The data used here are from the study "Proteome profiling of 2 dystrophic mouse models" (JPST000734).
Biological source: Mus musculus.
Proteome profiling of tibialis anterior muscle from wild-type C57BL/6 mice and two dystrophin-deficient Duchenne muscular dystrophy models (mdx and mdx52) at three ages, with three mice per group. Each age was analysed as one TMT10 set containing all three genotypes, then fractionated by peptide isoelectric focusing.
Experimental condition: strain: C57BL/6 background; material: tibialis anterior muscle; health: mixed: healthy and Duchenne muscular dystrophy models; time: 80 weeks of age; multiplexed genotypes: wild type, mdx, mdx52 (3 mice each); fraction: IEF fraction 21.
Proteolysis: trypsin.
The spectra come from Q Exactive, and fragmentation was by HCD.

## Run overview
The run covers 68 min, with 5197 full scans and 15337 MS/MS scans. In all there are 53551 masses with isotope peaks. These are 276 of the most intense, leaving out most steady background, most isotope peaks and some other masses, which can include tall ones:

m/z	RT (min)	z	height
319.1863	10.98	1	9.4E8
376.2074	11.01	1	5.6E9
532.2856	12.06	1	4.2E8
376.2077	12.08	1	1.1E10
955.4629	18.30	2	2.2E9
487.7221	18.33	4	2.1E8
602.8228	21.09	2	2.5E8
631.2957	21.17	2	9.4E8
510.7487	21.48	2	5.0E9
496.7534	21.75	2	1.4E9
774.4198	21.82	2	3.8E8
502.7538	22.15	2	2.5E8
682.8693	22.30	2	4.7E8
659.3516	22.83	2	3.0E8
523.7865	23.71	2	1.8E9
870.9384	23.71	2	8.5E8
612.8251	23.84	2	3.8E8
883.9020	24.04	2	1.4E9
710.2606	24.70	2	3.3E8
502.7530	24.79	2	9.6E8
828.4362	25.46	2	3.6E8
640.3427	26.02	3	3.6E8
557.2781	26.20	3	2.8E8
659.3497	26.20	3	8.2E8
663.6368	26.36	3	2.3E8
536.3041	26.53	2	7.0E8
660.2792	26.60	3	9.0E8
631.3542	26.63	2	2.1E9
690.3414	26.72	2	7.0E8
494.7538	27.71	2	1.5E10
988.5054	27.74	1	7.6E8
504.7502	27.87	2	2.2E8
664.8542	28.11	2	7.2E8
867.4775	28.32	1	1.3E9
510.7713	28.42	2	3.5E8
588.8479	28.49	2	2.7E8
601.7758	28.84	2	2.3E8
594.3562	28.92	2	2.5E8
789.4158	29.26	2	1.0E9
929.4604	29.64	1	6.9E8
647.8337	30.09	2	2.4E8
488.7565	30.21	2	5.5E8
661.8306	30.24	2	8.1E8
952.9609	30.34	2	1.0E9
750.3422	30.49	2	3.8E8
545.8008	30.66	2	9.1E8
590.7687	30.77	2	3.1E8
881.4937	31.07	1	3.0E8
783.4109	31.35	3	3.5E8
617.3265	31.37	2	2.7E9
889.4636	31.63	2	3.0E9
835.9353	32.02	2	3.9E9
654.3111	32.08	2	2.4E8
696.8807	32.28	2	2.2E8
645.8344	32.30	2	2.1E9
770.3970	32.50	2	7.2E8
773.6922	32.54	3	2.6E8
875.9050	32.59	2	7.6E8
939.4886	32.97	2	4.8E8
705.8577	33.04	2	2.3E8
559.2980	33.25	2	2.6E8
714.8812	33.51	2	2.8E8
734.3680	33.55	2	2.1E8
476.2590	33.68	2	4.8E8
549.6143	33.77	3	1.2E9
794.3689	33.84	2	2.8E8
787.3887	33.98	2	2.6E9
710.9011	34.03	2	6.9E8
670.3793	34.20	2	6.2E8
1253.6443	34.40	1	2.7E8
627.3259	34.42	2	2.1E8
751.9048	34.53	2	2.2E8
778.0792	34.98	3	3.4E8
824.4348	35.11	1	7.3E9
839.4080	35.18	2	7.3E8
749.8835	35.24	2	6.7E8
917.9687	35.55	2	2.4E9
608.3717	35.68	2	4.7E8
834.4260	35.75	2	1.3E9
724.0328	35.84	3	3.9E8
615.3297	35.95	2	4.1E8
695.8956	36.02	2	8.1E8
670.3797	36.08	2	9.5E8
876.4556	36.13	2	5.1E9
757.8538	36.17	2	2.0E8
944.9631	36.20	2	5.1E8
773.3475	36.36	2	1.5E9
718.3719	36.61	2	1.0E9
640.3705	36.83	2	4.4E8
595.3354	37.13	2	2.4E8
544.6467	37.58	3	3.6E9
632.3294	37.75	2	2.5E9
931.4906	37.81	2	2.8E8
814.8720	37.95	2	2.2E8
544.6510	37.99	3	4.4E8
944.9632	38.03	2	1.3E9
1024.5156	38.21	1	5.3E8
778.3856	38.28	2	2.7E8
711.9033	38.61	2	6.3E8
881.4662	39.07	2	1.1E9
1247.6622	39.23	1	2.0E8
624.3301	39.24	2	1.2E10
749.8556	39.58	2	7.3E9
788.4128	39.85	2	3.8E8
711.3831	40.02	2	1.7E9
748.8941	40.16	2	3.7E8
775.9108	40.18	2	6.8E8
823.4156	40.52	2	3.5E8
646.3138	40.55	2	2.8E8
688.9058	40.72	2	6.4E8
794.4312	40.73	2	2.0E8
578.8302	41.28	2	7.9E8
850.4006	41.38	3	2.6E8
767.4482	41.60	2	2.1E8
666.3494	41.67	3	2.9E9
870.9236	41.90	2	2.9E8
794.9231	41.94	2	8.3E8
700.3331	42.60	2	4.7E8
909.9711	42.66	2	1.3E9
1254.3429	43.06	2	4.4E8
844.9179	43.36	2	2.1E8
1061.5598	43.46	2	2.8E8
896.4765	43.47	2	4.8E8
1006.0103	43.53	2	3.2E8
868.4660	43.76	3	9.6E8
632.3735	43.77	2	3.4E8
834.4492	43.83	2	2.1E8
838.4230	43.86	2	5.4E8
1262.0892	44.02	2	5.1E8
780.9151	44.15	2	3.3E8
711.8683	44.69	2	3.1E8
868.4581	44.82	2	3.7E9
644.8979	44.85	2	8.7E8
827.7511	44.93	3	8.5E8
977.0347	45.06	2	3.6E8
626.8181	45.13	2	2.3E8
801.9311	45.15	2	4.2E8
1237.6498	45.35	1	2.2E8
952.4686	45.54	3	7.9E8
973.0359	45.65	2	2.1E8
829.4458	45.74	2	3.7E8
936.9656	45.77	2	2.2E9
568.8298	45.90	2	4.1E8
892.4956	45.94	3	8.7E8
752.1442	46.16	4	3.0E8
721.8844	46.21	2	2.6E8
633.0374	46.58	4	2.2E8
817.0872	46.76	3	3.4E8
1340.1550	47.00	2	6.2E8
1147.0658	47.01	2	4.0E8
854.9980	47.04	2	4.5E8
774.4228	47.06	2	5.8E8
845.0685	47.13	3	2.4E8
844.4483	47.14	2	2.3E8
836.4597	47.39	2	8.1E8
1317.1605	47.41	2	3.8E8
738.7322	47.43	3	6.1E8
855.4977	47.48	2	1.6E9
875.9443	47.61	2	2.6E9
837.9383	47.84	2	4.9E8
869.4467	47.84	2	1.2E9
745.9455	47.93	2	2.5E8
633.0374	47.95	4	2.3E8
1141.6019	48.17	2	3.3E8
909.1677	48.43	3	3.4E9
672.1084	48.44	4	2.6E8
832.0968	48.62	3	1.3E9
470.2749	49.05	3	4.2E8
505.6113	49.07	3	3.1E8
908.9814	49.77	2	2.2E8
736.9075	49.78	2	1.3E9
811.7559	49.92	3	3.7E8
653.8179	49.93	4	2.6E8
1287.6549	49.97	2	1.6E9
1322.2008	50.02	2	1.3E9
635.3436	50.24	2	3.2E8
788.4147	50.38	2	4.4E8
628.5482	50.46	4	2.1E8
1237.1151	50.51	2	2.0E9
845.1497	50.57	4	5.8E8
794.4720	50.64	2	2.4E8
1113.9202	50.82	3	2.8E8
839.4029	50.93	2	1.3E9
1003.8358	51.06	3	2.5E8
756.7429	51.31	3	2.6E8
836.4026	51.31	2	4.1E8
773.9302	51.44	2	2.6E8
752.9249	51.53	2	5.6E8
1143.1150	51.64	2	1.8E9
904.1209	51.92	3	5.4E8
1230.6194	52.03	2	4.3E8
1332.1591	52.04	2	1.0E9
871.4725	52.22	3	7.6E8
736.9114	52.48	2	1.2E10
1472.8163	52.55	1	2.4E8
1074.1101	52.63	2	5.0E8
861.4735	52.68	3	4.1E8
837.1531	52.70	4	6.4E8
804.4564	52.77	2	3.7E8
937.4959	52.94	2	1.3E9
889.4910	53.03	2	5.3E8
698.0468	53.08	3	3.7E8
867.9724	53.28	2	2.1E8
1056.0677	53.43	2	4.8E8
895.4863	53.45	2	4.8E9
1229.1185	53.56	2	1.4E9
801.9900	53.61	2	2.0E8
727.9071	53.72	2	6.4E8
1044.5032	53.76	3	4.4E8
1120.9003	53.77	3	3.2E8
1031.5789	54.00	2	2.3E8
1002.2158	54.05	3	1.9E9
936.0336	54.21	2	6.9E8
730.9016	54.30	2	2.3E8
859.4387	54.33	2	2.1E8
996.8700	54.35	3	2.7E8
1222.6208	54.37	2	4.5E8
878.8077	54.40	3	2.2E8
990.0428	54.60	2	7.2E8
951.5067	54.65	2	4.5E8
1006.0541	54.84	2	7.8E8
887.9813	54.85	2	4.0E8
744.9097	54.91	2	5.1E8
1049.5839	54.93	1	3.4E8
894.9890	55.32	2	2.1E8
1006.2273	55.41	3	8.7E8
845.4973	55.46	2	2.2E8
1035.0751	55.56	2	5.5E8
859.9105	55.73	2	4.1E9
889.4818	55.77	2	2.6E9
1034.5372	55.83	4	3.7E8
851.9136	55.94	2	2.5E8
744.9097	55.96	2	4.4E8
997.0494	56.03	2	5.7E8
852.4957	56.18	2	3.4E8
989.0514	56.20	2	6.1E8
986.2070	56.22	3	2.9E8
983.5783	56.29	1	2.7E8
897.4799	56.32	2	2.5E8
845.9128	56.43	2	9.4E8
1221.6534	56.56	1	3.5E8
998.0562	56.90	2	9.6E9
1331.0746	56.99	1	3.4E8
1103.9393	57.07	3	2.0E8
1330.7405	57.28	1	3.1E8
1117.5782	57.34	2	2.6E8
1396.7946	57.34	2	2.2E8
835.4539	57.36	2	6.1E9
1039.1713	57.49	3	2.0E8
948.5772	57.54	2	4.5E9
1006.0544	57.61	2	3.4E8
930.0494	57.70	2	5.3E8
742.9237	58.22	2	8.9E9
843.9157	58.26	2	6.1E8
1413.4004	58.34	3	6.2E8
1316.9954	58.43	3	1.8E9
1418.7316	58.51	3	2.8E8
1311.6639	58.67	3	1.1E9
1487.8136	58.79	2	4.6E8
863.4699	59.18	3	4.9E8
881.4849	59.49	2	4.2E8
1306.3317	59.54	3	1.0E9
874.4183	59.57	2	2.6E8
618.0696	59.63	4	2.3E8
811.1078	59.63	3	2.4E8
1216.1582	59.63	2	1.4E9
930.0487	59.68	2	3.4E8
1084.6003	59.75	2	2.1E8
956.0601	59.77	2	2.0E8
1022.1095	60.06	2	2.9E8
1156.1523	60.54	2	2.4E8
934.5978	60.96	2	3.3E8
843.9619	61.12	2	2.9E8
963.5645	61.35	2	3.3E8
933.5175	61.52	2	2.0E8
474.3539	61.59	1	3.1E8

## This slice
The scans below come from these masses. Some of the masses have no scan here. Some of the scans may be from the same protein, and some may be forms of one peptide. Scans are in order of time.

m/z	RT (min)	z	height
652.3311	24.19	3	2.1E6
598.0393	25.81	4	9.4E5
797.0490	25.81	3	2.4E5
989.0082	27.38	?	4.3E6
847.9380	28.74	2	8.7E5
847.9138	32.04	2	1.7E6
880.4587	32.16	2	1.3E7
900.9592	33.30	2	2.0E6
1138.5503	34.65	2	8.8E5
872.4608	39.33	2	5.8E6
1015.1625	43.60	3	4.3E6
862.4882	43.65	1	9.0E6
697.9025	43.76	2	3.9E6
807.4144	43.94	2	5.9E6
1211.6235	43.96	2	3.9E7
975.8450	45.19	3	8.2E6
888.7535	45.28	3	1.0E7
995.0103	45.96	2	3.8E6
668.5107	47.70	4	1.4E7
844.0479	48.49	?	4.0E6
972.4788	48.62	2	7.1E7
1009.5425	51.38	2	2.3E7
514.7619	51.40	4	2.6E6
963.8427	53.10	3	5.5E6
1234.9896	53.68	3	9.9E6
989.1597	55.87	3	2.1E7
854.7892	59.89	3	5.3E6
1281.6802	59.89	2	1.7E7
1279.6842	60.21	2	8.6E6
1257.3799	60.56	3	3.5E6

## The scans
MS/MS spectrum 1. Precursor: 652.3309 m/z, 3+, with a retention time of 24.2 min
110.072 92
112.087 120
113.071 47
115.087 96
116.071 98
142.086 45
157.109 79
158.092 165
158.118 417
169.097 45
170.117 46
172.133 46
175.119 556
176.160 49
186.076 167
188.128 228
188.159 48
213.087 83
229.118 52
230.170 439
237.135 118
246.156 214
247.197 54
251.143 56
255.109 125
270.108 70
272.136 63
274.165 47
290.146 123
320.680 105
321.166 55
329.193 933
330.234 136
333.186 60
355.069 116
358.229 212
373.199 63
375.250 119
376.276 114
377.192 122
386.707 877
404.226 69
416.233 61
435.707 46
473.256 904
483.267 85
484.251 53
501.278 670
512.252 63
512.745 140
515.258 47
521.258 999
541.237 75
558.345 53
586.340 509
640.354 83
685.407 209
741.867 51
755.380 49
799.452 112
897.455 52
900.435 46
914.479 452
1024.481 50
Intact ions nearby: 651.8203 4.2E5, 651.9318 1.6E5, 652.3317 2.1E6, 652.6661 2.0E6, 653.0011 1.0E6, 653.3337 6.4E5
Fragment matches: imm(R-NH3) = 112.087, y1-H2O = 157.109, y1-NH3 = 158.092, int. PA = 169.097, y1 = 175.119, int. PD = 213.087, int. DL = 229.118, tag ion = 230.170, y5^2+ = 251.143, int. DGP = 270.108, int. DR = 272.136, y6-NH3^2+ = 320.680, y6^2+ = 329.193, a1 = 330.234, y3 = 333.186, b1 = 358.229, y7^2+ = 386.707, y4 = 404.226, y8-NH3^2+ = 435.707, b2 = 473.256, y5-H2O = 483.267, y5-NH3 = 484.251, y5 = 501.278, y10-H2O^2+ = 512.252, y10-NH3^2+ = 512.745, y10^2+ = 521.258, a3 = 558.345, b3 = 586.340, y6-NH3 = 640.354, b4 = 685.407, y14^2+ = 741.867, y7-NH3 = 755.380, b5 = 799.452, b6-NH3 = 897.455, b6 = 914.479, y10-NH3 = 1024.481
Match: (+229.16)-QDLVNDGPDDRPAGTR
P(correct): 99%
Runners-up: nothing close
Protein: PDZ and LIM domain protein 3 (Pdlim3, O70209)

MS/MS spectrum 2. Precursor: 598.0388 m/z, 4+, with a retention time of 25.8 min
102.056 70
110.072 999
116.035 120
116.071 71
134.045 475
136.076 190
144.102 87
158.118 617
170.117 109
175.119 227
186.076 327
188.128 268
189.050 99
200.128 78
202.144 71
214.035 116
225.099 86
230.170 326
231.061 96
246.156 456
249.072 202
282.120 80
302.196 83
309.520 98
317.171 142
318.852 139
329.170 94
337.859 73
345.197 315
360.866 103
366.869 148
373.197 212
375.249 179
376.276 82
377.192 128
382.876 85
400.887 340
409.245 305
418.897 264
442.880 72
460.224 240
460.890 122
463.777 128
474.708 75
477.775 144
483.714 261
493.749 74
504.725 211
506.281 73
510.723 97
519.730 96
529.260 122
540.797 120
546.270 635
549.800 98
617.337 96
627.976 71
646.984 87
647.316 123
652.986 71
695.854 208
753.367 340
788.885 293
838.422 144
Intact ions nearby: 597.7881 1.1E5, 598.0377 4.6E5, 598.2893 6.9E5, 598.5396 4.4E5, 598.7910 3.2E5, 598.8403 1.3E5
Fragment matches: imm(E) = 102.056, imm(H) = 110.072, y1-H2O = 116.035, y1 = 134.045, imm(Y) = 136.076, int. HS = 225.099, tag ion = 230.170, y2-H2O = 231.061, y2 = 249.072, int. HGS = 282.120, b4^3+ = 318.852, b5^3+ = 337.859, b1 = 345.197, b6^3+ = 366.869, b3^2+ = 409.245, b2 = 460.224, b4^2+ = 477.775, b5^2+ = 506.281, b6-H2O^2+ = 540.797, b6^2+ = 549.800, b14^3+ = 652.986, b8^2+ = 695.854, b9^2+ = 753.367, b10^2+ = 788.885, b11^2+ = 838.422
Match: (+229.16)-DDK(+229.16)HGSYEN(+0.98)AVHSGALDD
P(correct): 98%
Runners-up: nothing close
Protein: T-complex protein 1 subunit alpha (Tcp1, P11983)

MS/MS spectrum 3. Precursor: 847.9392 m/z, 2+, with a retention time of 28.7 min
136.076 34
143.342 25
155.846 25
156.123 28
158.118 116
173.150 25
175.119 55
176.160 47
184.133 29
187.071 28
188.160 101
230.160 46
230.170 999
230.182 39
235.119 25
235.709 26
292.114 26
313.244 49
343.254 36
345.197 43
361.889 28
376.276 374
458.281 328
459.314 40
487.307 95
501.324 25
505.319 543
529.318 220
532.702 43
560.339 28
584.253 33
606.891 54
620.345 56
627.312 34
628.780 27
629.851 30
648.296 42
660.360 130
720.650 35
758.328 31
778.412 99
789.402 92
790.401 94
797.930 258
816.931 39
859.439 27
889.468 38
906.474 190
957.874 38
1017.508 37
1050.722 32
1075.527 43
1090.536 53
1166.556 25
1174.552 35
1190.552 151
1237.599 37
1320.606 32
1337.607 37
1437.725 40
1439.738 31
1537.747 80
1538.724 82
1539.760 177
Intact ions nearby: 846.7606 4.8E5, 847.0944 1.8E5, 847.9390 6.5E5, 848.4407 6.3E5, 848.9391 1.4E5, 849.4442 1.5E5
Fragment matches: int. EG = 187.071, tag ion = 230.170, y1 = 376.276, b1 = 458.281, y2-H2O = 487.307, a2 = 501.324, y2 = 505.319, b2 = 529.318, y3 = 620.345, b3 = 660.360, y5 = 778.412, b4 = 789.402, b4 M+1 = 790.401, y7 = 906.474, y8-H2O = 1017.508, b8 = 1075.527, y9 = 1166.556, b9 = 1190.552, y10 = 1237.599
Match: (+229.16)-K(+100.02)AMEGAGTDEK(+229.16)
P(correct): 90%
Runners-up: nothing close
Protein: Annexin A6 (Anxa6, P14824)

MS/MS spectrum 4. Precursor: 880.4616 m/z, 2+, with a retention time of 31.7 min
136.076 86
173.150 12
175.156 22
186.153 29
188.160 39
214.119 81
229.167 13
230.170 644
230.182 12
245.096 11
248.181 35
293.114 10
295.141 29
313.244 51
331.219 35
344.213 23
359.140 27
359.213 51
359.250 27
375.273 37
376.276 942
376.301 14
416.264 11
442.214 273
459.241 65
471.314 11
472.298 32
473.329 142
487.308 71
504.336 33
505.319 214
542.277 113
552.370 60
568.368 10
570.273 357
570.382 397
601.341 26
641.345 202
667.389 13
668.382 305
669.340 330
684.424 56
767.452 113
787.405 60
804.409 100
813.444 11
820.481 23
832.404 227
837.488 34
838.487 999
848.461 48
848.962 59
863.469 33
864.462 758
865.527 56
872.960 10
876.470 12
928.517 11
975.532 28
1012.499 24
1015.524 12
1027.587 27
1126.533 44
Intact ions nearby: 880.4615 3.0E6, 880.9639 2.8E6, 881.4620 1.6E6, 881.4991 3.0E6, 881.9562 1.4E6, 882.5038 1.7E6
Fragment matches: imm(Y) = 136.076, tag ion = 230.170, int. PM(+15.99)N = 359.140, y1-NH3 = 359.250, y1 = 376.276, b2 = 442.214, y2 = 473.329, a3 = 542.277, y3-H2O = 552.370, b3 = 570.273, y3 = 570.382, a4 = 641.345, b4 = 669.340, y4 = 684.424, a5 = 804.409, b5 = 832.404, precursor-CH4SO^2+ = 848.461, precursor-CH4SO^2+ M+1 = 848.962, y6 = 928.517, b7-CH4SO = 1012.499, b8-CH4SO = 1126.533
Match: (+229.16)-D(-18.01)DQVYPM(+15.99)NPPK(+229.16)
P(correct): 45%
Runners-up: (+229.16)-DD(-18.01)QVYPM(+15.99)NPPK(+229.16) [45%]
Protein: Myosin-1 (Myh1, Q5SX40)

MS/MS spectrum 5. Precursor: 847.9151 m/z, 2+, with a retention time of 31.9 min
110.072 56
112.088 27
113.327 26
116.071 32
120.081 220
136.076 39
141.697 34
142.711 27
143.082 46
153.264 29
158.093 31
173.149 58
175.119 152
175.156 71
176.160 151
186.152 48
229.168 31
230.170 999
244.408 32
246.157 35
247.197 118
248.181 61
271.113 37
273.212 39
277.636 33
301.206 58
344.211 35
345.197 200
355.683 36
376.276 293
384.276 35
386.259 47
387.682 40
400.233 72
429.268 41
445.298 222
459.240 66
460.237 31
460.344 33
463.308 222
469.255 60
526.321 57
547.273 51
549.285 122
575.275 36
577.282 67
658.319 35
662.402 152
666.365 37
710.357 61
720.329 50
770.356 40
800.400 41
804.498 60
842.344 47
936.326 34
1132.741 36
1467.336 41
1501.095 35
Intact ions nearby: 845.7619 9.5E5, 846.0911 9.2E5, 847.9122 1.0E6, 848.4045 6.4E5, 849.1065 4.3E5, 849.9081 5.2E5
Fragment matches: no assignments
Match: unassigned

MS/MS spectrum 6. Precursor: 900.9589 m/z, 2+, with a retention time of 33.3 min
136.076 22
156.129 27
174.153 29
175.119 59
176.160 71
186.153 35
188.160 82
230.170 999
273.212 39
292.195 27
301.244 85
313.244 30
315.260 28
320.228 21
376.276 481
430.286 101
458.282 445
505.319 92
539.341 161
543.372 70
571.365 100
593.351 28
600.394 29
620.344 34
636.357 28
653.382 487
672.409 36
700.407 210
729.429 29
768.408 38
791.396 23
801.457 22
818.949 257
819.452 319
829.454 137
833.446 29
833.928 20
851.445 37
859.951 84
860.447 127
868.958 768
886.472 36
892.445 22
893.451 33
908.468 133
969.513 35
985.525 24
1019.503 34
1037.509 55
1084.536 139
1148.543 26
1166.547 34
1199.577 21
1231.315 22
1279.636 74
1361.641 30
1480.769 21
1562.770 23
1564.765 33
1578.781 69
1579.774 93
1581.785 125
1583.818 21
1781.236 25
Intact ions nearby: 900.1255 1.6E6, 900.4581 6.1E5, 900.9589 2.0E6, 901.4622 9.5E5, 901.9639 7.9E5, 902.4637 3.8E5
Fragment matches: imm(Y) = 136.076, tag ion = 230.170, y1 = 376.276, a1 = 430.286, b1 = 458.282, y2 = 539.341, a2 = 543.372, b2 = 571.365, y3-NH3 = 636.357, y3 = 653.382, a3 = 672.409, b3 = 700.407, y4 = 768.408, a4 = 801.457, b4 = 829.454, y5-CH4SO = 851.445, precursor-CH4SO^2+ = 868.958, b5 = 886.472, precursor-NH3^2+ = 892.445, y6-CH4SO = 908.468, b6-CH4SO = 969.513, y7-CH4SO = 1037.509, b7-CH4SO = 1084.536, b7 = 1148.543, y8-CH4SO = 1166.547, y9-CH4SO = 1279.636, b9-CH4SO = 1361.641
Match: (+229.16)-K(+100.02)LEEGM(+15.99)DNYK(+229.16)
P(correct): 90%
Runners-up: nothing close
Protein: Glutathione S-transferase omega-1 (Gsto1, O09131)

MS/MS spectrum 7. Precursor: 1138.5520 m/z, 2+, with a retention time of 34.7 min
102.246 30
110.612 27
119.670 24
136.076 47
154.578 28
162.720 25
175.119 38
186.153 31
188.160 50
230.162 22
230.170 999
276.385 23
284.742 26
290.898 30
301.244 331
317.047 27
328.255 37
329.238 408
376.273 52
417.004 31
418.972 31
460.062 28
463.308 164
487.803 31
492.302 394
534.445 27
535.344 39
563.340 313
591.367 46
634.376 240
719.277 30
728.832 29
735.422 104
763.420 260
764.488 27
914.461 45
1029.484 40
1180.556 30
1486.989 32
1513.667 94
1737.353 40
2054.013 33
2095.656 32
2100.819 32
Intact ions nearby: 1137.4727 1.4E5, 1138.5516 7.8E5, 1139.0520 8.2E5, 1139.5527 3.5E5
Fragment matches: imm(Y) = 136.076, tag ion = 230.170, a1 = 301.244, b1 = 329.238, y1 = 376.273, y2 = 463.308, b2 = 492.302, a3 = 535.344, b3 = 563.340, y3 = 591.367, b4 = 634.376, a5 = 735.422, b5 = 763.420, y5 = 914.461, y6 = 1029.484, y11 = 1513.667
Match: (+229.16)-VYAAEPSNADDC(+57.02)YQSK(+229.16)
P(correct): 99%
Runners-up: nothing close
Protein: Serine racemase (Srr, Q9QZX7)

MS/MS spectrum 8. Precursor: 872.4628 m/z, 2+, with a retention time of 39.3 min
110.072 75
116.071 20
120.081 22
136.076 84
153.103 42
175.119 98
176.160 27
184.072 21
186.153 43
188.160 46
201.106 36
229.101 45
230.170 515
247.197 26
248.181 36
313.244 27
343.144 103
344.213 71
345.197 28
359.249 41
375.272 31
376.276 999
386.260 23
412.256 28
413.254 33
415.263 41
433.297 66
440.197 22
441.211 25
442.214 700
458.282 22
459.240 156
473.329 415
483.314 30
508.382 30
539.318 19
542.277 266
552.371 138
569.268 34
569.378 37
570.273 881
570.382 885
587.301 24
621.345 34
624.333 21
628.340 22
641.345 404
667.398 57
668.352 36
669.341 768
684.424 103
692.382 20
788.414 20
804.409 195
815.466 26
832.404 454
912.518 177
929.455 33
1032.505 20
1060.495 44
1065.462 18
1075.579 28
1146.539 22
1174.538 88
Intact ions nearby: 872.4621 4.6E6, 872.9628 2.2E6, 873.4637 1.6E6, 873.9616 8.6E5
Fragment matches: imm(Y) = 136.076, int. PM-CO = 201.106, int. PM = 229.101, tag ion = 230.170, int. PMN = 343.144, b1 = 345.197, y1-NH3 = 359.249, y1 = 376.276, int. PMNP = 440.197, b2 = 442.214, y2 = 473.329, a3 = 542.277, y3-H2O = 552.371, b3 = 570.273, y3 = 570.382, a4 = 641.345, y4-NH3 = 667.398, b4 = 669.341, y4 = 684.424, a5 = 804.409, y5 = 815.466, b5 = 832.404, y6 = 912.518, b6 = 929.455, a7 = 1032.505, b7 = 1060.495, y7 = 1075.579, a8 = 1146.539, b8 = 1174.538
Match: (+229.16)-DD(-18.01)QVYPMNPPK(+229.16)
P(correct): 85%
Runners-up: nothing close
Protein: Myosin-1 (Myh1, Q5SX40)

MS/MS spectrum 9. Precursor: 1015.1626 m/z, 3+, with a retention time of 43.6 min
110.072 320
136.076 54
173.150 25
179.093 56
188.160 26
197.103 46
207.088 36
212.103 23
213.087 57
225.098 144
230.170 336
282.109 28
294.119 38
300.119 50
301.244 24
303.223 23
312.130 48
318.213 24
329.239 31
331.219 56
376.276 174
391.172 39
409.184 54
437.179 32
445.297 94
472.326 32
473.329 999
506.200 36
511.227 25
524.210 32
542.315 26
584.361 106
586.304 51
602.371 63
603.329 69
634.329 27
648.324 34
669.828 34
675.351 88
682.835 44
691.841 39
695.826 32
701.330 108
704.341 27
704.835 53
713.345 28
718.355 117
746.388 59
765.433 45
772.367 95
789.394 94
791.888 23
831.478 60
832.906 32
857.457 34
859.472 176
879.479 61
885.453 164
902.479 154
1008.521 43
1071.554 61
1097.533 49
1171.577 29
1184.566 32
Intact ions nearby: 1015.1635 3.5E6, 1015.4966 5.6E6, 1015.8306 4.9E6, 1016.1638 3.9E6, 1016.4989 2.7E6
Fragment matches: imm(H) = 110.072, imm(Y) = 136.076, int. SH-CO = 197.103, int. SH-H2O = 207.088, int. PD = 213.087, int. SH = 225.098, tag ion = 230.170, int. PDS-H2O = 282.109, int. SHS-H2O = 294.119, int. PDS = 300.119, a1 = 303.223, int. SHS = 312.130, b1 = 331.219, y1 = 376.276, int. PDSH = 437.179, y2 = 473.329, int. PDSHS = 524.210, y3-H2O = 584.361, y3 = 602.371, b3 = 603.329, b10^2+ = 669.828, b4-NH3 = 701.330, b11-H2O^2+ = 704.341, b11-NH3^2+ = 704.835, b11^2+ = 713.345, b4 = 718.355, y4 = 765.433, b5-NH3 = 772.367, b5 = 789.394, y5 = 879.479, b6-NH3 = 885.453, b6 = 902.479, y6 = 1008.521, b8-NH3 = 1097.533, y7 = 1171.577, b9-NH3 = 1184.566
Match: (+229.16)-TR(+0.98)DDALPDSHSAQTFYENYEPK(+229.16)
P(correct): 55%
Runners-up: nothing close
Protein: Phosphorylase b kinase gamma catalytic chain, skeletal muscle/heart isoform (Phkg1, P07934), if the peptide is right

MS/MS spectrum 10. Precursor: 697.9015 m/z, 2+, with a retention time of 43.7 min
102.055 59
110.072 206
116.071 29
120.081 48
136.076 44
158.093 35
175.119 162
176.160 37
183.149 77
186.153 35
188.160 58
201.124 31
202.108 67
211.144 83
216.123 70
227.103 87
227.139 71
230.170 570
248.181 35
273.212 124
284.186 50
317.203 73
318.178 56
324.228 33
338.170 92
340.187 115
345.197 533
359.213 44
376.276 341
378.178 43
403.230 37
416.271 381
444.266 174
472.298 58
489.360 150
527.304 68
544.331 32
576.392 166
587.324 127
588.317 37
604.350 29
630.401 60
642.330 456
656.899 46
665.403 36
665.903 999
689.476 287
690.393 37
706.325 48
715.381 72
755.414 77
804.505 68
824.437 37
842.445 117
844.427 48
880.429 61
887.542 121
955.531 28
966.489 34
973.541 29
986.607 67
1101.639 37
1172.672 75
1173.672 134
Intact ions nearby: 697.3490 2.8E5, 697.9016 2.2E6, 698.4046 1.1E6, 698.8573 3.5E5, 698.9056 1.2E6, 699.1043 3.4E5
Fragment matches: tag ion = 230.170, a1 = 317.203, b1 = 345.197, y1 = 376.276, a2 = 416.271, b2 = 444.266, y2 = 489.360, b3-CH4SO = 527.304, y3 = 576.392, b4-CH4SO = 642.330, precursor-CH4SO^2+ = 665.903, y4 = 689.476, b4 = 706.325, b5-CH4SO = 755.414, y5 = 804.505, b6-CH4SO = 842.445, y6-CH4SO = 887.542, b7-CH4SO = 955.531, y7-CH4SO = 986.607
Match: (+229.16)-DVM(+15.99)DLSLK(+229.16)
P(correct): 99%
Runners-up: nothing close
Protein: Protein 4.2 (Epb42, P49222)

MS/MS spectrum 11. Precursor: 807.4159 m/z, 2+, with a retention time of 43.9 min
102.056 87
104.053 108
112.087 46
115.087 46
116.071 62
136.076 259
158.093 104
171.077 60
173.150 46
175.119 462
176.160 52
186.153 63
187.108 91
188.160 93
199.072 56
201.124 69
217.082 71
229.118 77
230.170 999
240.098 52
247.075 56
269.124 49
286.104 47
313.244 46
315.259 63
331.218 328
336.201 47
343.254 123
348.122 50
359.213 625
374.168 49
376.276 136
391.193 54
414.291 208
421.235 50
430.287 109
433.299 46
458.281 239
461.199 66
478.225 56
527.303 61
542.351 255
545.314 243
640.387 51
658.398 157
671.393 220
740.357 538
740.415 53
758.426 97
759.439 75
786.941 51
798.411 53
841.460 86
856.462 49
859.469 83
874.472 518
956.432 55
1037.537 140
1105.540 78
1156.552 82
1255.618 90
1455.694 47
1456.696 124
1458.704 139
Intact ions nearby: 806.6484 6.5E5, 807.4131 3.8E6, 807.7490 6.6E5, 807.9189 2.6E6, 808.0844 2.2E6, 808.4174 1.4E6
Fragment matches: imm(E) = 102.056, imm(R-NH3) = 112.087, imm(Y) = 136.076, y1-NH3 = 158.093, y1 = 175.119, int. VS = 187.108, int. TD-H2O = 199.072, int. SL = 201.124, int. TD = 217.082, tag ion = 230.170, a1 = 331.218, b1 = 359.213, y3-NH3 = 374.168, y3 = 391.193, a2 = 430.287, b2 = 458.281, y4-NH3 = 461.199, y4 = 478.225, b3-H2O = 527.303, b3 = 545.314, b4-H2O = 640.387, b4 = 658.398, y6 = 740.357, b5 = 759.439, precursor-H2O^2+ = 798.411, b6-H2O = 856.462, b6 = 874.472, y8 = 956.432, b7 = 1037.537, y10 = 1156.552, y11 = 1255.618
Match: (+229.16)-EVSLTDYVSSER
P(correct): 99%
Runners-up: nothing close
Protein: 85/88 kDa calcium-independent phospholipase A2 (Pla2g6, P97819)

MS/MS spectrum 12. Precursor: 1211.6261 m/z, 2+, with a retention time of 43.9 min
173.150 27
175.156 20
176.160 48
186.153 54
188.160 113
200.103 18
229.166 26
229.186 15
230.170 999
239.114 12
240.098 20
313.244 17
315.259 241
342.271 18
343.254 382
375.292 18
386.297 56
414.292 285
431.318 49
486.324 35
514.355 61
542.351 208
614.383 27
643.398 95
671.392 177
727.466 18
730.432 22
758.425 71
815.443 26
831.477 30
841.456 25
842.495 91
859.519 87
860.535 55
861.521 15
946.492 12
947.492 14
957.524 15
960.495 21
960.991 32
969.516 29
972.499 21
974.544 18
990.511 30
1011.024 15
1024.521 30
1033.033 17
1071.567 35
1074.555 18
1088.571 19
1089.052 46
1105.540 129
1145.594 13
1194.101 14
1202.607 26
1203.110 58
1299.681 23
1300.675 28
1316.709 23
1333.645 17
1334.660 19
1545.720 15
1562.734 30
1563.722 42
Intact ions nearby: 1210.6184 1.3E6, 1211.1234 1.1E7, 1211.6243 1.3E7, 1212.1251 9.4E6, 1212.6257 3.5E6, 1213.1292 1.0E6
Fragment matches: int. AQ = 200.103, tag ion = 230.170, a1 = 315.259, b1 = 343.254, a2 = 386.297, b2 = 414.292, int. K(+229.16)Q = 486.324, a3 = 514.355, b3 = 542.351, int. K(+229.16)QQ = 614.383, a4 = 643.398, b4 = 671.392, int. K(+229.16)QQL = 727.466, a5 = 730.432, b5 = 758.425, b6-H2O = 841.456, y5-H2O = 842.495, y6-H2O = 957.524, b13^2+ = 960.495, b13^2+ M+1 = 960.991, b7-H2O = 972.499, b7 = 990.511, b14^2+ = 1024.521, y7-H2O = 1071.567, b8 = 1105.540, precursor-H2O^2+ = 1202.607, precursor-NH3^2+ = 1203.110, y9-H2O = 1299.681, y9-H2O M+1 = 1300.675, b10 = 1333.645, b10 M+1 = 1334.660, b12 = 1562.734
Match: (+229.16)-LAQESTMDVENDK(+229.16)QQLD
P(correct): 90%
Runners-up: nothing close
Protein: Myosin-1 (Myh1, Q5SX40)

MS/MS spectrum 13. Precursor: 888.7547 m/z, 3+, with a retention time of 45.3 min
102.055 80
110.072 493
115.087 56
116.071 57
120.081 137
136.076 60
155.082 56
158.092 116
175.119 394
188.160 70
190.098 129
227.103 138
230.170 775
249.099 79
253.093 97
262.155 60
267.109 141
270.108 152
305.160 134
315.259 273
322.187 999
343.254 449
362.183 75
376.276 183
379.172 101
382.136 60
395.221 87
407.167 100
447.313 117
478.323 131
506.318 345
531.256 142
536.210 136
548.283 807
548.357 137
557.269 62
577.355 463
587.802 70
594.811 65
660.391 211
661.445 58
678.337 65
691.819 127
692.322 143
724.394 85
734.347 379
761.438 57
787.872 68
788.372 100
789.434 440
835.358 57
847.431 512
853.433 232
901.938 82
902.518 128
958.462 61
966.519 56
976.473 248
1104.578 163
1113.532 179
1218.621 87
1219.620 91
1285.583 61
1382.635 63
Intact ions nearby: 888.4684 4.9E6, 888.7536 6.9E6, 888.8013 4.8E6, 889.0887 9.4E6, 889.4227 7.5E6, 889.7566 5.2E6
Fragment matches: imm(E) = 102.055, imm(H) = 110.072, imm(F) = 120.081, imm(Y) = 136.076, int. PG = 155.082, y1-NH3 = 158.092, y1 = 175.119, int. EP = 227.103, tag ion = 230.170, int. HE-H2O = 249.099, int. DH = 253.093, int. HE = 267.109, int. PGD = 270.108, y2-NH3 = 305.160, a1 = 315.259, y2 = 322.187, b1 = 343.254, int. DHE = 382.136, int. PGDH = 407.167, a2 = 478.323, b2 = 506.318, y4-NH3 = 531.256, int. PGDHE = 536.210, y4 = 548.283, y9^2+ = 557.269, b3 = 577.355, b4-CH4SO = 660.391, y12^2+ = 691.819, y12^2+ M+1 = 692.322, b4 = 724.394, y6 = 734.347, b5-CH4SO = 789.434, y7 = 847.431, b5 = 853.433, b6-CH4SO = 902.518, y8-H2O = 958.462, b6 = 966.519, y8 = 976.473, b8-CH4SO = 1104.578, y9 = 1113.532, b9-CH4SO = 1218.621, b9-CH4SO M+1 = 1219.620, y11 = 1285.583, y12 = 1382.635
Match: (+229.16)-IYAM(+15.99)EISDNPGDHELGEPEFR
P(correct): 99%
Runners-up: nothing close
Protein: Adipocyte enhancer-binding protein 1 (Aebp1, Q640N1)

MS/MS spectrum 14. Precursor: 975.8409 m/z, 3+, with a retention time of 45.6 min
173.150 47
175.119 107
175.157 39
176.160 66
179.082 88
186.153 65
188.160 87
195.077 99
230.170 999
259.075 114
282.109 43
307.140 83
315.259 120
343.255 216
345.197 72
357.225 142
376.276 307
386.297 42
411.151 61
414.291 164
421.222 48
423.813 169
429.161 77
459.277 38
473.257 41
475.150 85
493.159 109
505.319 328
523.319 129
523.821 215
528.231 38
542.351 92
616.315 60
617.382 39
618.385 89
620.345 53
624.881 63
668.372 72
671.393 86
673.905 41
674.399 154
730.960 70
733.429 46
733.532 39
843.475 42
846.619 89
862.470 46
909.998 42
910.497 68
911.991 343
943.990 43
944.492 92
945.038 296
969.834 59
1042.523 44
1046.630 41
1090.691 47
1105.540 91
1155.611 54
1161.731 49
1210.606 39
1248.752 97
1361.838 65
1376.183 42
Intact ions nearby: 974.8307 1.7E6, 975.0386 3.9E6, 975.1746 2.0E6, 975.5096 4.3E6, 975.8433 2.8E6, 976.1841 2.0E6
Fragment matches: tag ion = 230.170, a1 = 315.259, b1 = 343.255, y1 = 376.276, a2 = 386.297, b2 = 414.291, y2 = 505.319, b3 = 542.351, y3 = 620.345, b4 = 671.393, y7^2+ = 673.905, y4 = 733.429, y5-H2O = 843.475, precursor-NH3^3+ = 969.834, b17^2+ = 1210.606
Match: (+229.16)-LAQESTM(+15.99)DVENDK(+229.16)QQLDEK(+229.16) at M+1
P(correct): 70%
Runners-up: (+229.16)-LAQESTM(+15.99)DVENDK(+229.16)QQ(+0.98)LDEK(+229.16) [10%]; (+229.16)-LAQESTM(+15.99)DVEN(+0.98)DK(+229.16)QQLDEK(+229.16) [10%]
Protein: Myosin-1 (Myh1, Q5SX40)

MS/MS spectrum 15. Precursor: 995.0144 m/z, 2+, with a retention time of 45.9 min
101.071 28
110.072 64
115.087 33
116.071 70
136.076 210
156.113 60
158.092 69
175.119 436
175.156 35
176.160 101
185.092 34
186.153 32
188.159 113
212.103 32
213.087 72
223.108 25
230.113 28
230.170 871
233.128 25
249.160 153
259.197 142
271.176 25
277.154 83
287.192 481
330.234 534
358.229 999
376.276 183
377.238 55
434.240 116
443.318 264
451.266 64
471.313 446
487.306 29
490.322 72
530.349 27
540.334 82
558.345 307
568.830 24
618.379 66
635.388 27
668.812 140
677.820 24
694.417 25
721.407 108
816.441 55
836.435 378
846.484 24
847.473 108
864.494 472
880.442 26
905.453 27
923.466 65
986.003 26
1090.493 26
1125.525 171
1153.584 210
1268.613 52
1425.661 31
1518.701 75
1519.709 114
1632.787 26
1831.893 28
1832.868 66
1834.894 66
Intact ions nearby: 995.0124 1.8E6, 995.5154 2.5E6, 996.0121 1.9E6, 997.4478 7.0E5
Fragment matches: imm(Q) = 101.071, imm(Y) = 136.076, y1-NH3 = 158.092, y1 = 175.119, int. QT-H2O = 212.103, int. QT = 230.113, tag ion = 230.170, int. LY-CO = 249.160, a1 = 259.197, y2-NH3 = 271.176, int. LY = 277.154, b1 = 287.192, a2 = 330.234, b2 = 358.229, y3-NH3 = 434.240, a3 = 443.318, y3 = 451.266, b3 = 471.313, a4 = 530.349, b4-H2O = 540.334, b4 = 558.345, y5 = 635.388, b5 = 721.407, b6 = 836.435, y7-H2O = 846.484, y7-NH3 = 847.473, y7 = 864.494, b7-H2O = 905.453, b7 = 923.466, precursor-H2O^2+ = 986.003, b9 = 1125.525, y10 = 1153.584, y11 = 1268.613, b12 = 1425.661, y13 = 1518.701, y13 M+1 = 1519.709
Match: (+229.16)-GAISYDSSDQTALYIR
P(correct): 99%
Runners-up: nothing close
Protein: High affinity 3',5'-cyclic-AMP phosphodiesterase 7A (Pde7a, P70453)

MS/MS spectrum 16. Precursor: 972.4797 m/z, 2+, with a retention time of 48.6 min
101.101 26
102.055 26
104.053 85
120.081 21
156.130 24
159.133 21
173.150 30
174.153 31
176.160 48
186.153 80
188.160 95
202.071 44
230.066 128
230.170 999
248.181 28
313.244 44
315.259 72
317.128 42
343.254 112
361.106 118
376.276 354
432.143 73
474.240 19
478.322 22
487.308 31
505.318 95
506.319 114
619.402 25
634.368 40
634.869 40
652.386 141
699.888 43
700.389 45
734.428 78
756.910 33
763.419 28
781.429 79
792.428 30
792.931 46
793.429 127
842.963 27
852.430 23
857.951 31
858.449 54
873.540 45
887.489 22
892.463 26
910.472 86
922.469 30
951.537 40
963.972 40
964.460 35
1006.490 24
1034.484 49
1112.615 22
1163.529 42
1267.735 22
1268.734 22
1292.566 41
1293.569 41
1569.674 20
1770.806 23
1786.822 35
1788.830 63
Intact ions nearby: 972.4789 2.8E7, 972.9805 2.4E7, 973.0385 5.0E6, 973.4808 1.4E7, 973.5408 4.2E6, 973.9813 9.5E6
Fragment matches: imm(E) = 102.055, imm(M) = 104.053, imm(F) = 120.081, tag ion = 230.170, int. MAN = 317.128, y1 = 376.276, y2-H2O = 487.308, y2 = 505.318, y3 = 652.386, y4-H2O = 763.419, y4 = 781.429, y5-H2O = 892.463, y5 = 910.472, precursor-NH3^2+ = 963.972, a6 = 1006.490, b6 = 1034.484, b7 = 1163.529, b8 = 1292.566, b8 M+1 = 1293.569
Match: (+229.16)-EMANMK(+100.02)EEFEK(+229.16)
P(correct): 85%
Runners-up: nothing close
Protein: Myosin-1 (Myh1, Q5SX40)

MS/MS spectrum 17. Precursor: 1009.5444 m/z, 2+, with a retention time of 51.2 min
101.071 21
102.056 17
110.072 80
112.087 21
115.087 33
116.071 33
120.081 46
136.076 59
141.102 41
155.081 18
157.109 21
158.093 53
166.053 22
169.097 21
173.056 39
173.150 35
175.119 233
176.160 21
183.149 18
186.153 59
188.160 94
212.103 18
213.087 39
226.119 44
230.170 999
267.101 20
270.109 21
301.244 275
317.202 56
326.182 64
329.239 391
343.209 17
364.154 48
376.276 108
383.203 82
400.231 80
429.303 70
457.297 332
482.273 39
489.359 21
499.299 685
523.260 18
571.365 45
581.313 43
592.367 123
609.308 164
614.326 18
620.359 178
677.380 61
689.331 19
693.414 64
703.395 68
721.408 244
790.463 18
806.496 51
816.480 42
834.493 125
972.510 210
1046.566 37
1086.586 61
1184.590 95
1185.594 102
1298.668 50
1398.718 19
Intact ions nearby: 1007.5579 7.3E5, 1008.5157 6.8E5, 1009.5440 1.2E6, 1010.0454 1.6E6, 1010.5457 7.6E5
Fragment matches: imm(Q) = 101.071, imm(R-NH3) = 112.087, imm(Y) = 136.076, int. PA-CO = 141.102, int. GP = 155.081, y1-H2O = 157.109, y1-NH3 = 158.093, int. PA = 169.097, int. DG = 173.056, y1 = 175.119, int. PD = 213.087, int. GPA = 226.119, tag ion = 230.170, int. PDG = 270.109, a1 = 301.244, y3-NH3 = 326.182, b1 = 329.239, y3 = 343.209, y4-NH3 = 383.203, y4 = 400.231, a2 = 429.303, b2 = 457.297, y5-NH3 = 482.273, y5 = 499.299, a3 = 592.367, y6 = 614.326, b3 = 620.359, a4 = 693.414, b4-H2O = 703.395, b4 = 721.408, a5 = 806.496, b5-H2O = 816.480, b5 = 834.493, y10 = 972.510, b7 = 1046.566, y12 = 1184.590, y12 M+1 = 1185.594, y14 = 1398.718
Match: (+229.16)-VQYTLPDGSTLDVGPAR
P(correct): 99%
Runners-up: nothing close
Protein: Beta-centractin (Actr1b, Q8R5C5)

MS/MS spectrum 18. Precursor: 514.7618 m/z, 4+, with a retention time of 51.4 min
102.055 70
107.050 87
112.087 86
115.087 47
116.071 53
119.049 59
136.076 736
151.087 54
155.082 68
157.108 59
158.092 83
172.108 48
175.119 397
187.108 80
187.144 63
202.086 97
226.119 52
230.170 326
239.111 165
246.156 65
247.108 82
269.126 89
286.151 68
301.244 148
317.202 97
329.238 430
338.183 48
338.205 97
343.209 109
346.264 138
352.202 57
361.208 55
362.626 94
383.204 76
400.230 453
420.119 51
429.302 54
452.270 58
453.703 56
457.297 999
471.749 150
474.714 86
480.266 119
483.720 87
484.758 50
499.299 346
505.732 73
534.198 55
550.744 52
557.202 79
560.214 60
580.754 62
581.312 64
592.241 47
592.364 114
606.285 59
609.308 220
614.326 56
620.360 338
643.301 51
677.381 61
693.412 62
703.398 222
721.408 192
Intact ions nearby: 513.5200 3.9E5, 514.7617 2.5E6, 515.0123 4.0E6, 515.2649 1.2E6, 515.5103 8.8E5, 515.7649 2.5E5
Compared with scan 17, the neutral mass is about 37.94 Da heavier. Shared peaks include that scan's b1, b2, b3, b4, y1, y3, y4 and y5.
Fragment matches: imm(R-NH3) = 112.087, imm(Y) = 136.076, int. GP = 155.082, y1-H2O = 157.108, y1-NH3 = 158.092, y3^2+ = 172.108, y1 = 175.119, int. GPA = 226.119, tag ion = 230.170, y2 = 246.156, a1 = 301.244, b1 = 329.238, y3 = 343.209, y4-NH3 = 383.204, y4 = 400.230, a2 = 429.302, b2 = 457.297, y5 = 499.299, y10^2+ = 505.732, a3 = 592.364, b3 = 620.360, a4 = 693.412, b4-H2O = 703.398, b4 = 721.408
Match: (+229.16)-VQYTLPDGSTLDVGPAR with a calcium ion in place of two protons (+37.947 Da); the site is not settled
P(correct): 90%
Runners-up: nothing close
Protein: Beta-centractin (Actr1b, Q8R5C5)

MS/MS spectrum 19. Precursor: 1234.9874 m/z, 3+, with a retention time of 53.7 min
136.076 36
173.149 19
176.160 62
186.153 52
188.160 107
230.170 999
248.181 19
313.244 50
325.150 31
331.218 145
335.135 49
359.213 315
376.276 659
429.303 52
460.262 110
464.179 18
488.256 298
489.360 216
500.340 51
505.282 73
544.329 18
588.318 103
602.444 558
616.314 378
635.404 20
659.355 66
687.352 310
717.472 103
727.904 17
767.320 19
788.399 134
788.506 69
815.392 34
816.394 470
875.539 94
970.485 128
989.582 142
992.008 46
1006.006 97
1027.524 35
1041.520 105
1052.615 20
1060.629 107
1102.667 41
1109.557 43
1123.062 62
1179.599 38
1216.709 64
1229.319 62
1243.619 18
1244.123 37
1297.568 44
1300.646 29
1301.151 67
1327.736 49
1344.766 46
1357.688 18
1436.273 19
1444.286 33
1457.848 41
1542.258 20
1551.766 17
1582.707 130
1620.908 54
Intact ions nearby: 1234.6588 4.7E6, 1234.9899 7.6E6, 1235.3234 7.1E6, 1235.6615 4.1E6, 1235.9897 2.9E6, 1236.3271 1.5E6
Fragment matches: no assignments
Match: not identified

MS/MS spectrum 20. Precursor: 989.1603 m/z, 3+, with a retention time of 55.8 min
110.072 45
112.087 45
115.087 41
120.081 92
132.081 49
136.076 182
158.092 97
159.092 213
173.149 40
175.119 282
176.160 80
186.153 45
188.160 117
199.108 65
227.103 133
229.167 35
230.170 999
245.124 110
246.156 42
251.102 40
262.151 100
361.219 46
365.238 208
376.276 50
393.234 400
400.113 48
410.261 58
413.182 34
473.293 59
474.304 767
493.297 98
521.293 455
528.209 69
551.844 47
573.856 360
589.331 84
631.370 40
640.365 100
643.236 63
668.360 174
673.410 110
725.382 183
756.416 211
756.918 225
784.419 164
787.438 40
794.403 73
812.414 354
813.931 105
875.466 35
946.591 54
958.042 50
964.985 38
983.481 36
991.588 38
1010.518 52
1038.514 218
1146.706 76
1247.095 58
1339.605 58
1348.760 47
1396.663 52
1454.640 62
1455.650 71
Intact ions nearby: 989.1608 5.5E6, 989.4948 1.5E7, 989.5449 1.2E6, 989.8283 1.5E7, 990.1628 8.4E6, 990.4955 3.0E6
Fragment matches: imm(R-NH3) = 112.087, imm(F) = 120.081, imm(Y) = 136.076, y1-NH3 = 158.092, imm(W) = 159.092, y1 = 175.119, int. PE-CO = 199.108, int. PE = 227.103, tag ion = 230.170, y2-NH3 = 245.124, int. YS = 251.102, y2 = 262.151, y3 = 361.219, a1 = 365.238, b1 = 393.234, int. PEW = 413.182, int. K(+229.16)D = 473.293, y4 = 474.304, a2 = 493.297, b2 = 521.293, int. PEWD = 528.209, y8^2+ = 573.856, y5 = 589.331, y9^2+ = 631.370, a3 = 640.365, int. PEWDD = 643.236, b3 = 668.360, int. DTVK(+229.16) = 673.410, b4 = 725.382, y11^2+ = 756.416, y11^2+ M+1 = 756.918, a5 = 784.419, b5-H2O = 794.403, b5 = 812.414, y12^2+ = 813.931, y6 = 946.591, precursor-NH3^3+ = 983.481, a7 = 1010.518, b7 = 1038.514, y8 = 1146.706, b9 = 1339.605, y10 = 1348.760, b10 = 1454.640, b10 M+1 = 1455.650
Match: (+229.16)-YQFGSPEWDDYSDTVK(+229.16)DLVSR
P(correct): 99%
Runners-up: nothing close
Protein: Phosphorylase b kinase gamma catalytic chain, skeletal muscle/heart isoform (Phkg1, P07934)

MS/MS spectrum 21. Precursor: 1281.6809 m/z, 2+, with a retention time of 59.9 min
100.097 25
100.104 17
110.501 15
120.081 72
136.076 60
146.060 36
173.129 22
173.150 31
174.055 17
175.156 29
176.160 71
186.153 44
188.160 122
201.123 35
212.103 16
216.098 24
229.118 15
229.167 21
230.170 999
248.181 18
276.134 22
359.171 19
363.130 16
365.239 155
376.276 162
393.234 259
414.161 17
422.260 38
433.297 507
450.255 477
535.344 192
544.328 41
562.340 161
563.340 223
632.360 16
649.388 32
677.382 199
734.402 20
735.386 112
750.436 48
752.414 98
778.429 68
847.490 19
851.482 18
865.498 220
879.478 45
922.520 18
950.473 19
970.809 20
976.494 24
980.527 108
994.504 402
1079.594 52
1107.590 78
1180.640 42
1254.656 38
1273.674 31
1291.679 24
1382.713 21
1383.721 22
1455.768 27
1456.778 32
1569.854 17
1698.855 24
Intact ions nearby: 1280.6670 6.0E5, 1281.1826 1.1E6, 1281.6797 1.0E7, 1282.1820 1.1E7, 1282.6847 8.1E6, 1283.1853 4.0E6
Fragment matches: imm(F) = 120.081, imm(Y) = 136.076, int. TV-CO = 173.129, int. TV = 201.123, int. NT = 216.098, int. DI = 229.118, tag ion = 230.170, int. FQ = 276.134, a1 = 365.239, y1 = 376.276, b1 = 393.234, a2 = 422.260, y2 = 433.297, b2 = 450.255, a3 = 535.344, y3-H2O = 544.328, y3 = 562.340, b3 = 563.340, a4 = 649.388, b4 = 677.382, y4-H2O = 734.402, y4-NH3 = 735.386, a5 = 750.436, y4 = 752.414, b5 = 778.429, y5-H2O = 847.490, a6 = 851.482, y5 = 865.498, b6 = 879.478, b7-H2O = 976.494, y6 = 980.527, b7 = 994.504, y7 = 1079.594, b8 = 1107.590, y8 = 1180.640, b9 = 1254.656, y9-NH3 = 1291.679, b10 = 1382.713, b10 M+1 = 1383.721, y10 = 1455.768, y10 M+1 = 1456.778
Match: (+229.16)-YGINTTDIFQTVDLW(+3.99)EGK(+229.16)
P(correct): 90%
Runners-up: nothing close
Protein: Transgelin-2 (Tagln2, Q9WVA4)

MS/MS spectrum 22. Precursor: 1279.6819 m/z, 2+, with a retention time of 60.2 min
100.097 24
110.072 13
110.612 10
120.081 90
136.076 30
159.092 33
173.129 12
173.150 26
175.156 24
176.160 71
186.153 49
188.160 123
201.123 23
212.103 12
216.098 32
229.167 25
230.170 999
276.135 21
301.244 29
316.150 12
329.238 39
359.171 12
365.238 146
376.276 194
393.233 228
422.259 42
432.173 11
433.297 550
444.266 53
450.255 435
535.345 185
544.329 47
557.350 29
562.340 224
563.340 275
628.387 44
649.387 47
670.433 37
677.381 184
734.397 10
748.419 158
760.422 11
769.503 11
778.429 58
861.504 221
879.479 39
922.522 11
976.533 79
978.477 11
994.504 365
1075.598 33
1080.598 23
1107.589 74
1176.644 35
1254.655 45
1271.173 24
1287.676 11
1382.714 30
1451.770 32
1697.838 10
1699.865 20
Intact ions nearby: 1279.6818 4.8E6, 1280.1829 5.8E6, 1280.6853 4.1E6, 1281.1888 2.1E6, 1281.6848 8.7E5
Against scan 21, this peptide measures about 4.00 Da lighter. The peaks in common include that scan's b6, b7, b8, b9, b10, y1, y2 and y3. Shifted by that mass: scan 21's y4 to 748.419, y5 to 861.504, y6 to 976.533, y7 to 1075.598, y8 to 1176.644.
Fragment matches: imm(F) = 120.081, imm(Y) = 136.076, imm(W) = 159.092, int. TV-CO = 173.129, int. TV = 201.123, int. NT = 216.098, tag ion = 230.170, int. FQ = 276.135, int. TVD = 316.150, a1 = 365.238, y1 = 376.276, b1 = 393.233, a2 = 422.259, int. NTTD = 432.173, y2 = 433.297, b2 = 450.255, a3 = 535.345, y3-H2O = 544.329, y3 = 562.340, b3 = 563.340, a4 = 649.387, b4 = 677.381, y4 = 748.419, b5-H2O = 760.422, b5 = 778.429, y5 = 861.504, b6 = 879.479, y6 = 976.533, b7 = 994.504, y7 = 1075.598, b8 = 1107.589, y8 = 1176.644, b9 = 1254.655, precursor-NH3^2+ = 1271.173, y9-NH3 = 1287.676, b10 = 1382.714, y10 = 1451.770
Match: (+229.16)-YGINTTDIFQTVDLWEGK(+229.16)
P(correct): 99%
Runners-up: nothing close
Protein: Transgelin-2 (Tagln2, Q9WVA4)

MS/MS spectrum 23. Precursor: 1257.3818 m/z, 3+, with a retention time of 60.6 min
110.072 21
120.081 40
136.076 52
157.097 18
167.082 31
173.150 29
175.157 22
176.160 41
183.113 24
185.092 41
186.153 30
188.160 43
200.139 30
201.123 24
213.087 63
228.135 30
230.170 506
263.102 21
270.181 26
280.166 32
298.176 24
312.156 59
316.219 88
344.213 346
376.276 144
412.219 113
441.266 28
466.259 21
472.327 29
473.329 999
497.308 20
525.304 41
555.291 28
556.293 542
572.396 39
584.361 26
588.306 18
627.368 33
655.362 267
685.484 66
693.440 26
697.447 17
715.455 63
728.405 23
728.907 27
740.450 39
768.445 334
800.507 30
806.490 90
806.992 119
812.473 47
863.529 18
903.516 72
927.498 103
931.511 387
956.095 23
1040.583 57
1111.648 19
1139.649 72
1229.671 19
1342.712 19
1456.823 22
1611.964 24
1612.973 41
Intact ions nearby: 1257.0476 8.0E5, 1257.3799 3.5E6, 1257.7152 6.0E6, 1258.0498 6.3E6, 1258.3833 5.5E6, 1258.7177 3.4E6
Fragment matches: imm(F) = 120.081, imm(Y) = 136.076, int. PS-CO = 157.097, int. PS-H2O = 167.082, int. SL-H2O = 183.113, int. PS = 185.092, int. LN-CO = 200.139, int. SL = 201.123, int. PD = 213.087, int. LN = 228.135, tag ion = 230.170, int. FD = 263.102, int. PSL-H2O = 280.166, int. PSL = 298.176, int. PDV = 312.156, a1 = 316.219, b1 = 344.213, y1 = 376.276, int. PSLN = 412.219, b2 = 441.266, y2 = 473.329, int. PSLNI = 525.304, b3 = 556.293, y3 = 572.396, int. PEK(+229.16) = 584.361, int. PDVLY = 588.306, a4 = 627.368, b4 = 655.362, y4 = 685.484, y8^2+ = 693.440, int. IPEK(+229.16) = 697.447, a5 = 740.450, b5 = 768.445, y5 = 800.507, y10^2+ = 806.490, y10^2+ M+1 = 806.992, int. PEK(+229.16)ID = 812.473, a6 = 903.516, int. PEK(+229.16)IDD = 927.498, b6 = 931.511, b10 = 1342.712, y10 = 1611.964, y10 M+1 = 1612.973
Match: (+229.16)-NPDVLYPSLNIGSFDLAIPEK(+229.16)IDDLVPK(+229.16)
P(correct): 99%
Runners-up: nothing close
Protein: Alpha-1,3/1,6-mannosyltransferase ALG2 (Alg2, Q9DBE8)

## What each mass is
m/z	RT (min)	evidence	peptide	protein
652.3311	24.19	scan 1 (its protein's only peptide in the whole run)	(+229.16)-QDLVNDGPDDRPAGTR	Pdlim3 (rests on one peptide)
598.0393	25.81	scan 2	(+229.16)-DDK(+229.16)HGSYEN(+0.98)AVHSGALDD	Tcp1
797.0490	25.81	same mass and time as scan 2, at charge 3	(+229.16)-DDK(+229.16)HGSYEN(+0.98)AVHSGALDD	Tcp1
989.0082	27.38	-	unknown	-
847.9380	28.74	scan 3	(+229.16)-K(+100.02)AMEGAGTDEK(+229.16)	Anxa6
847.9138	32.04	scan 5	unknown	-
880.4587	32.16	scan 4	(+229.16)-D(-18.01)DQVYPM(+15.99)NPPK(+229.16) (site uncertain)	Myh1
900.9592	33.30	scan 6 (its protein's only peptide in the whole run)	(+229.16)-K(+100.02)LEEGM(+15.99)DNYK(+229.16)	Gsto1 (rests on one peptide)
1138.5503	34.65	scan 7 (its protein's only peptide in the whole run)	(+229.16)-VYAAEPSNADDC(+57.02)YQSK(+229.16)	Srr (rests on one peptide)
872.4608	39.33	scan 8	(+229.16)-DD(-18.01)QVYPMNPPK(+229.16)	Myh1
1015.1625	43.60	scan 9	(+229.16)-TR(+0.98)DDALPDSHSAQTFYENYEPK(+229.16) (uncertain)	Phkg1, if the peptide is right
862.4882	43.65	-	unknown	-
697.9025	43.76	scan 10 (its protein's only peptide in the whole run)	(+229.16)-DVM(+15.99)DLSLK(+229.16)	Epb42 (rests on one peptide)
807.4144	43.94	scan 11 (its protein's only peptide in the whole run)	(+229.16)-EVSLTDYVSSER	Pla2g6 (rests on one peptide)
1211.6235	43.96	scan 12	(+229.16)-LAQESTMDVENDK(+229.16)QQLD	Myh1
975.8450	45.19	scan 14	(+229.16)-LAQESTM(+15.99)DVENDK(+229.16)QQLDEK(+229.16) at M+1 (modification uncertain)	Myh1
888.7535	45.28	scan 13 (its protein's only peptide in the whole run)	(+229.16)-IYAM(+15.99)EISDNPGDHELGEPEFR	Aebp1 (rests on one peptide)
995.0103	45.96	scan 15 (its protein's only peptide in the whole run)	(+229.16)-GAISYDSSDQTALYIR	Pde7a (rests on one peptide)
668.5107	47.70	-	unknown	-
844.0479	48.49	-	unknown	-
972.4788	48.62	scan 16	(+229.16)-EMANMK(+100.02)EEFEK(+229.16)	Myh1
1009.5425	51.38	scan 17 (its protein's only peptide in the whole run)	(+229.16)-VQYTLPDGSTLDVGPAR	Actr1b (rests on one peptide)
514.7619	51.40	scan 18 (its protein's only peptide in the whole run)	(+229.16)-VQYTLPDGSTLDVGPAR with a calcium ion in place of two protons (+37.947 Da) (unlocalised)	Actr1b (rests on one peptide)
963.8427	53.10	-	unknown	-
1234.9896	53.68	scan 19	unknown	-
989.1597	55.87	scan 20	(+229.16)-YQFGSPEWDDYSDTVK(+229.16)DLVSR	Phkg1
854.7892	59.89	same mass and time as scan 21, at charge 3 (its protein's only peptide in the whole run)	(+229.16)-YGINTTDIFQTVDLW(+3.99)EGK(+229.16)	Tagln2 (rests on one peptide)
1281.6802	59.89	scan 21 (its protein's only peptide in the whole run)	(+229.16)-YGINTTDIFQTVDLW(+3.99)EGK(+229.16)	Tagln2 (rests on one peptide)
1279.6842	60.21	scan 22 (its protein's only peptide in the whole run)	(+229.16)-YGINTTDIFQTVDLWEGK(+229.16)	Tagln2 (rests on one peptide)
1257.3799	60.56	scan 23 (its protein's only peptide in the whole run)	(+229.16)-NPDVLYPSLNIGSFDLAIPEK(+229.16)IDDLVPK(+229.16)	Alg2 (rests on one peptide)

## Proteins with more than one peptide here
- Scans 4, 8, 12, 14 and 16: 4 peptides of Myosin-1 (Myh1, Q5SX40). These scans cover residues 74-84, 855-865 and 1068-1086 of its 1942 residues.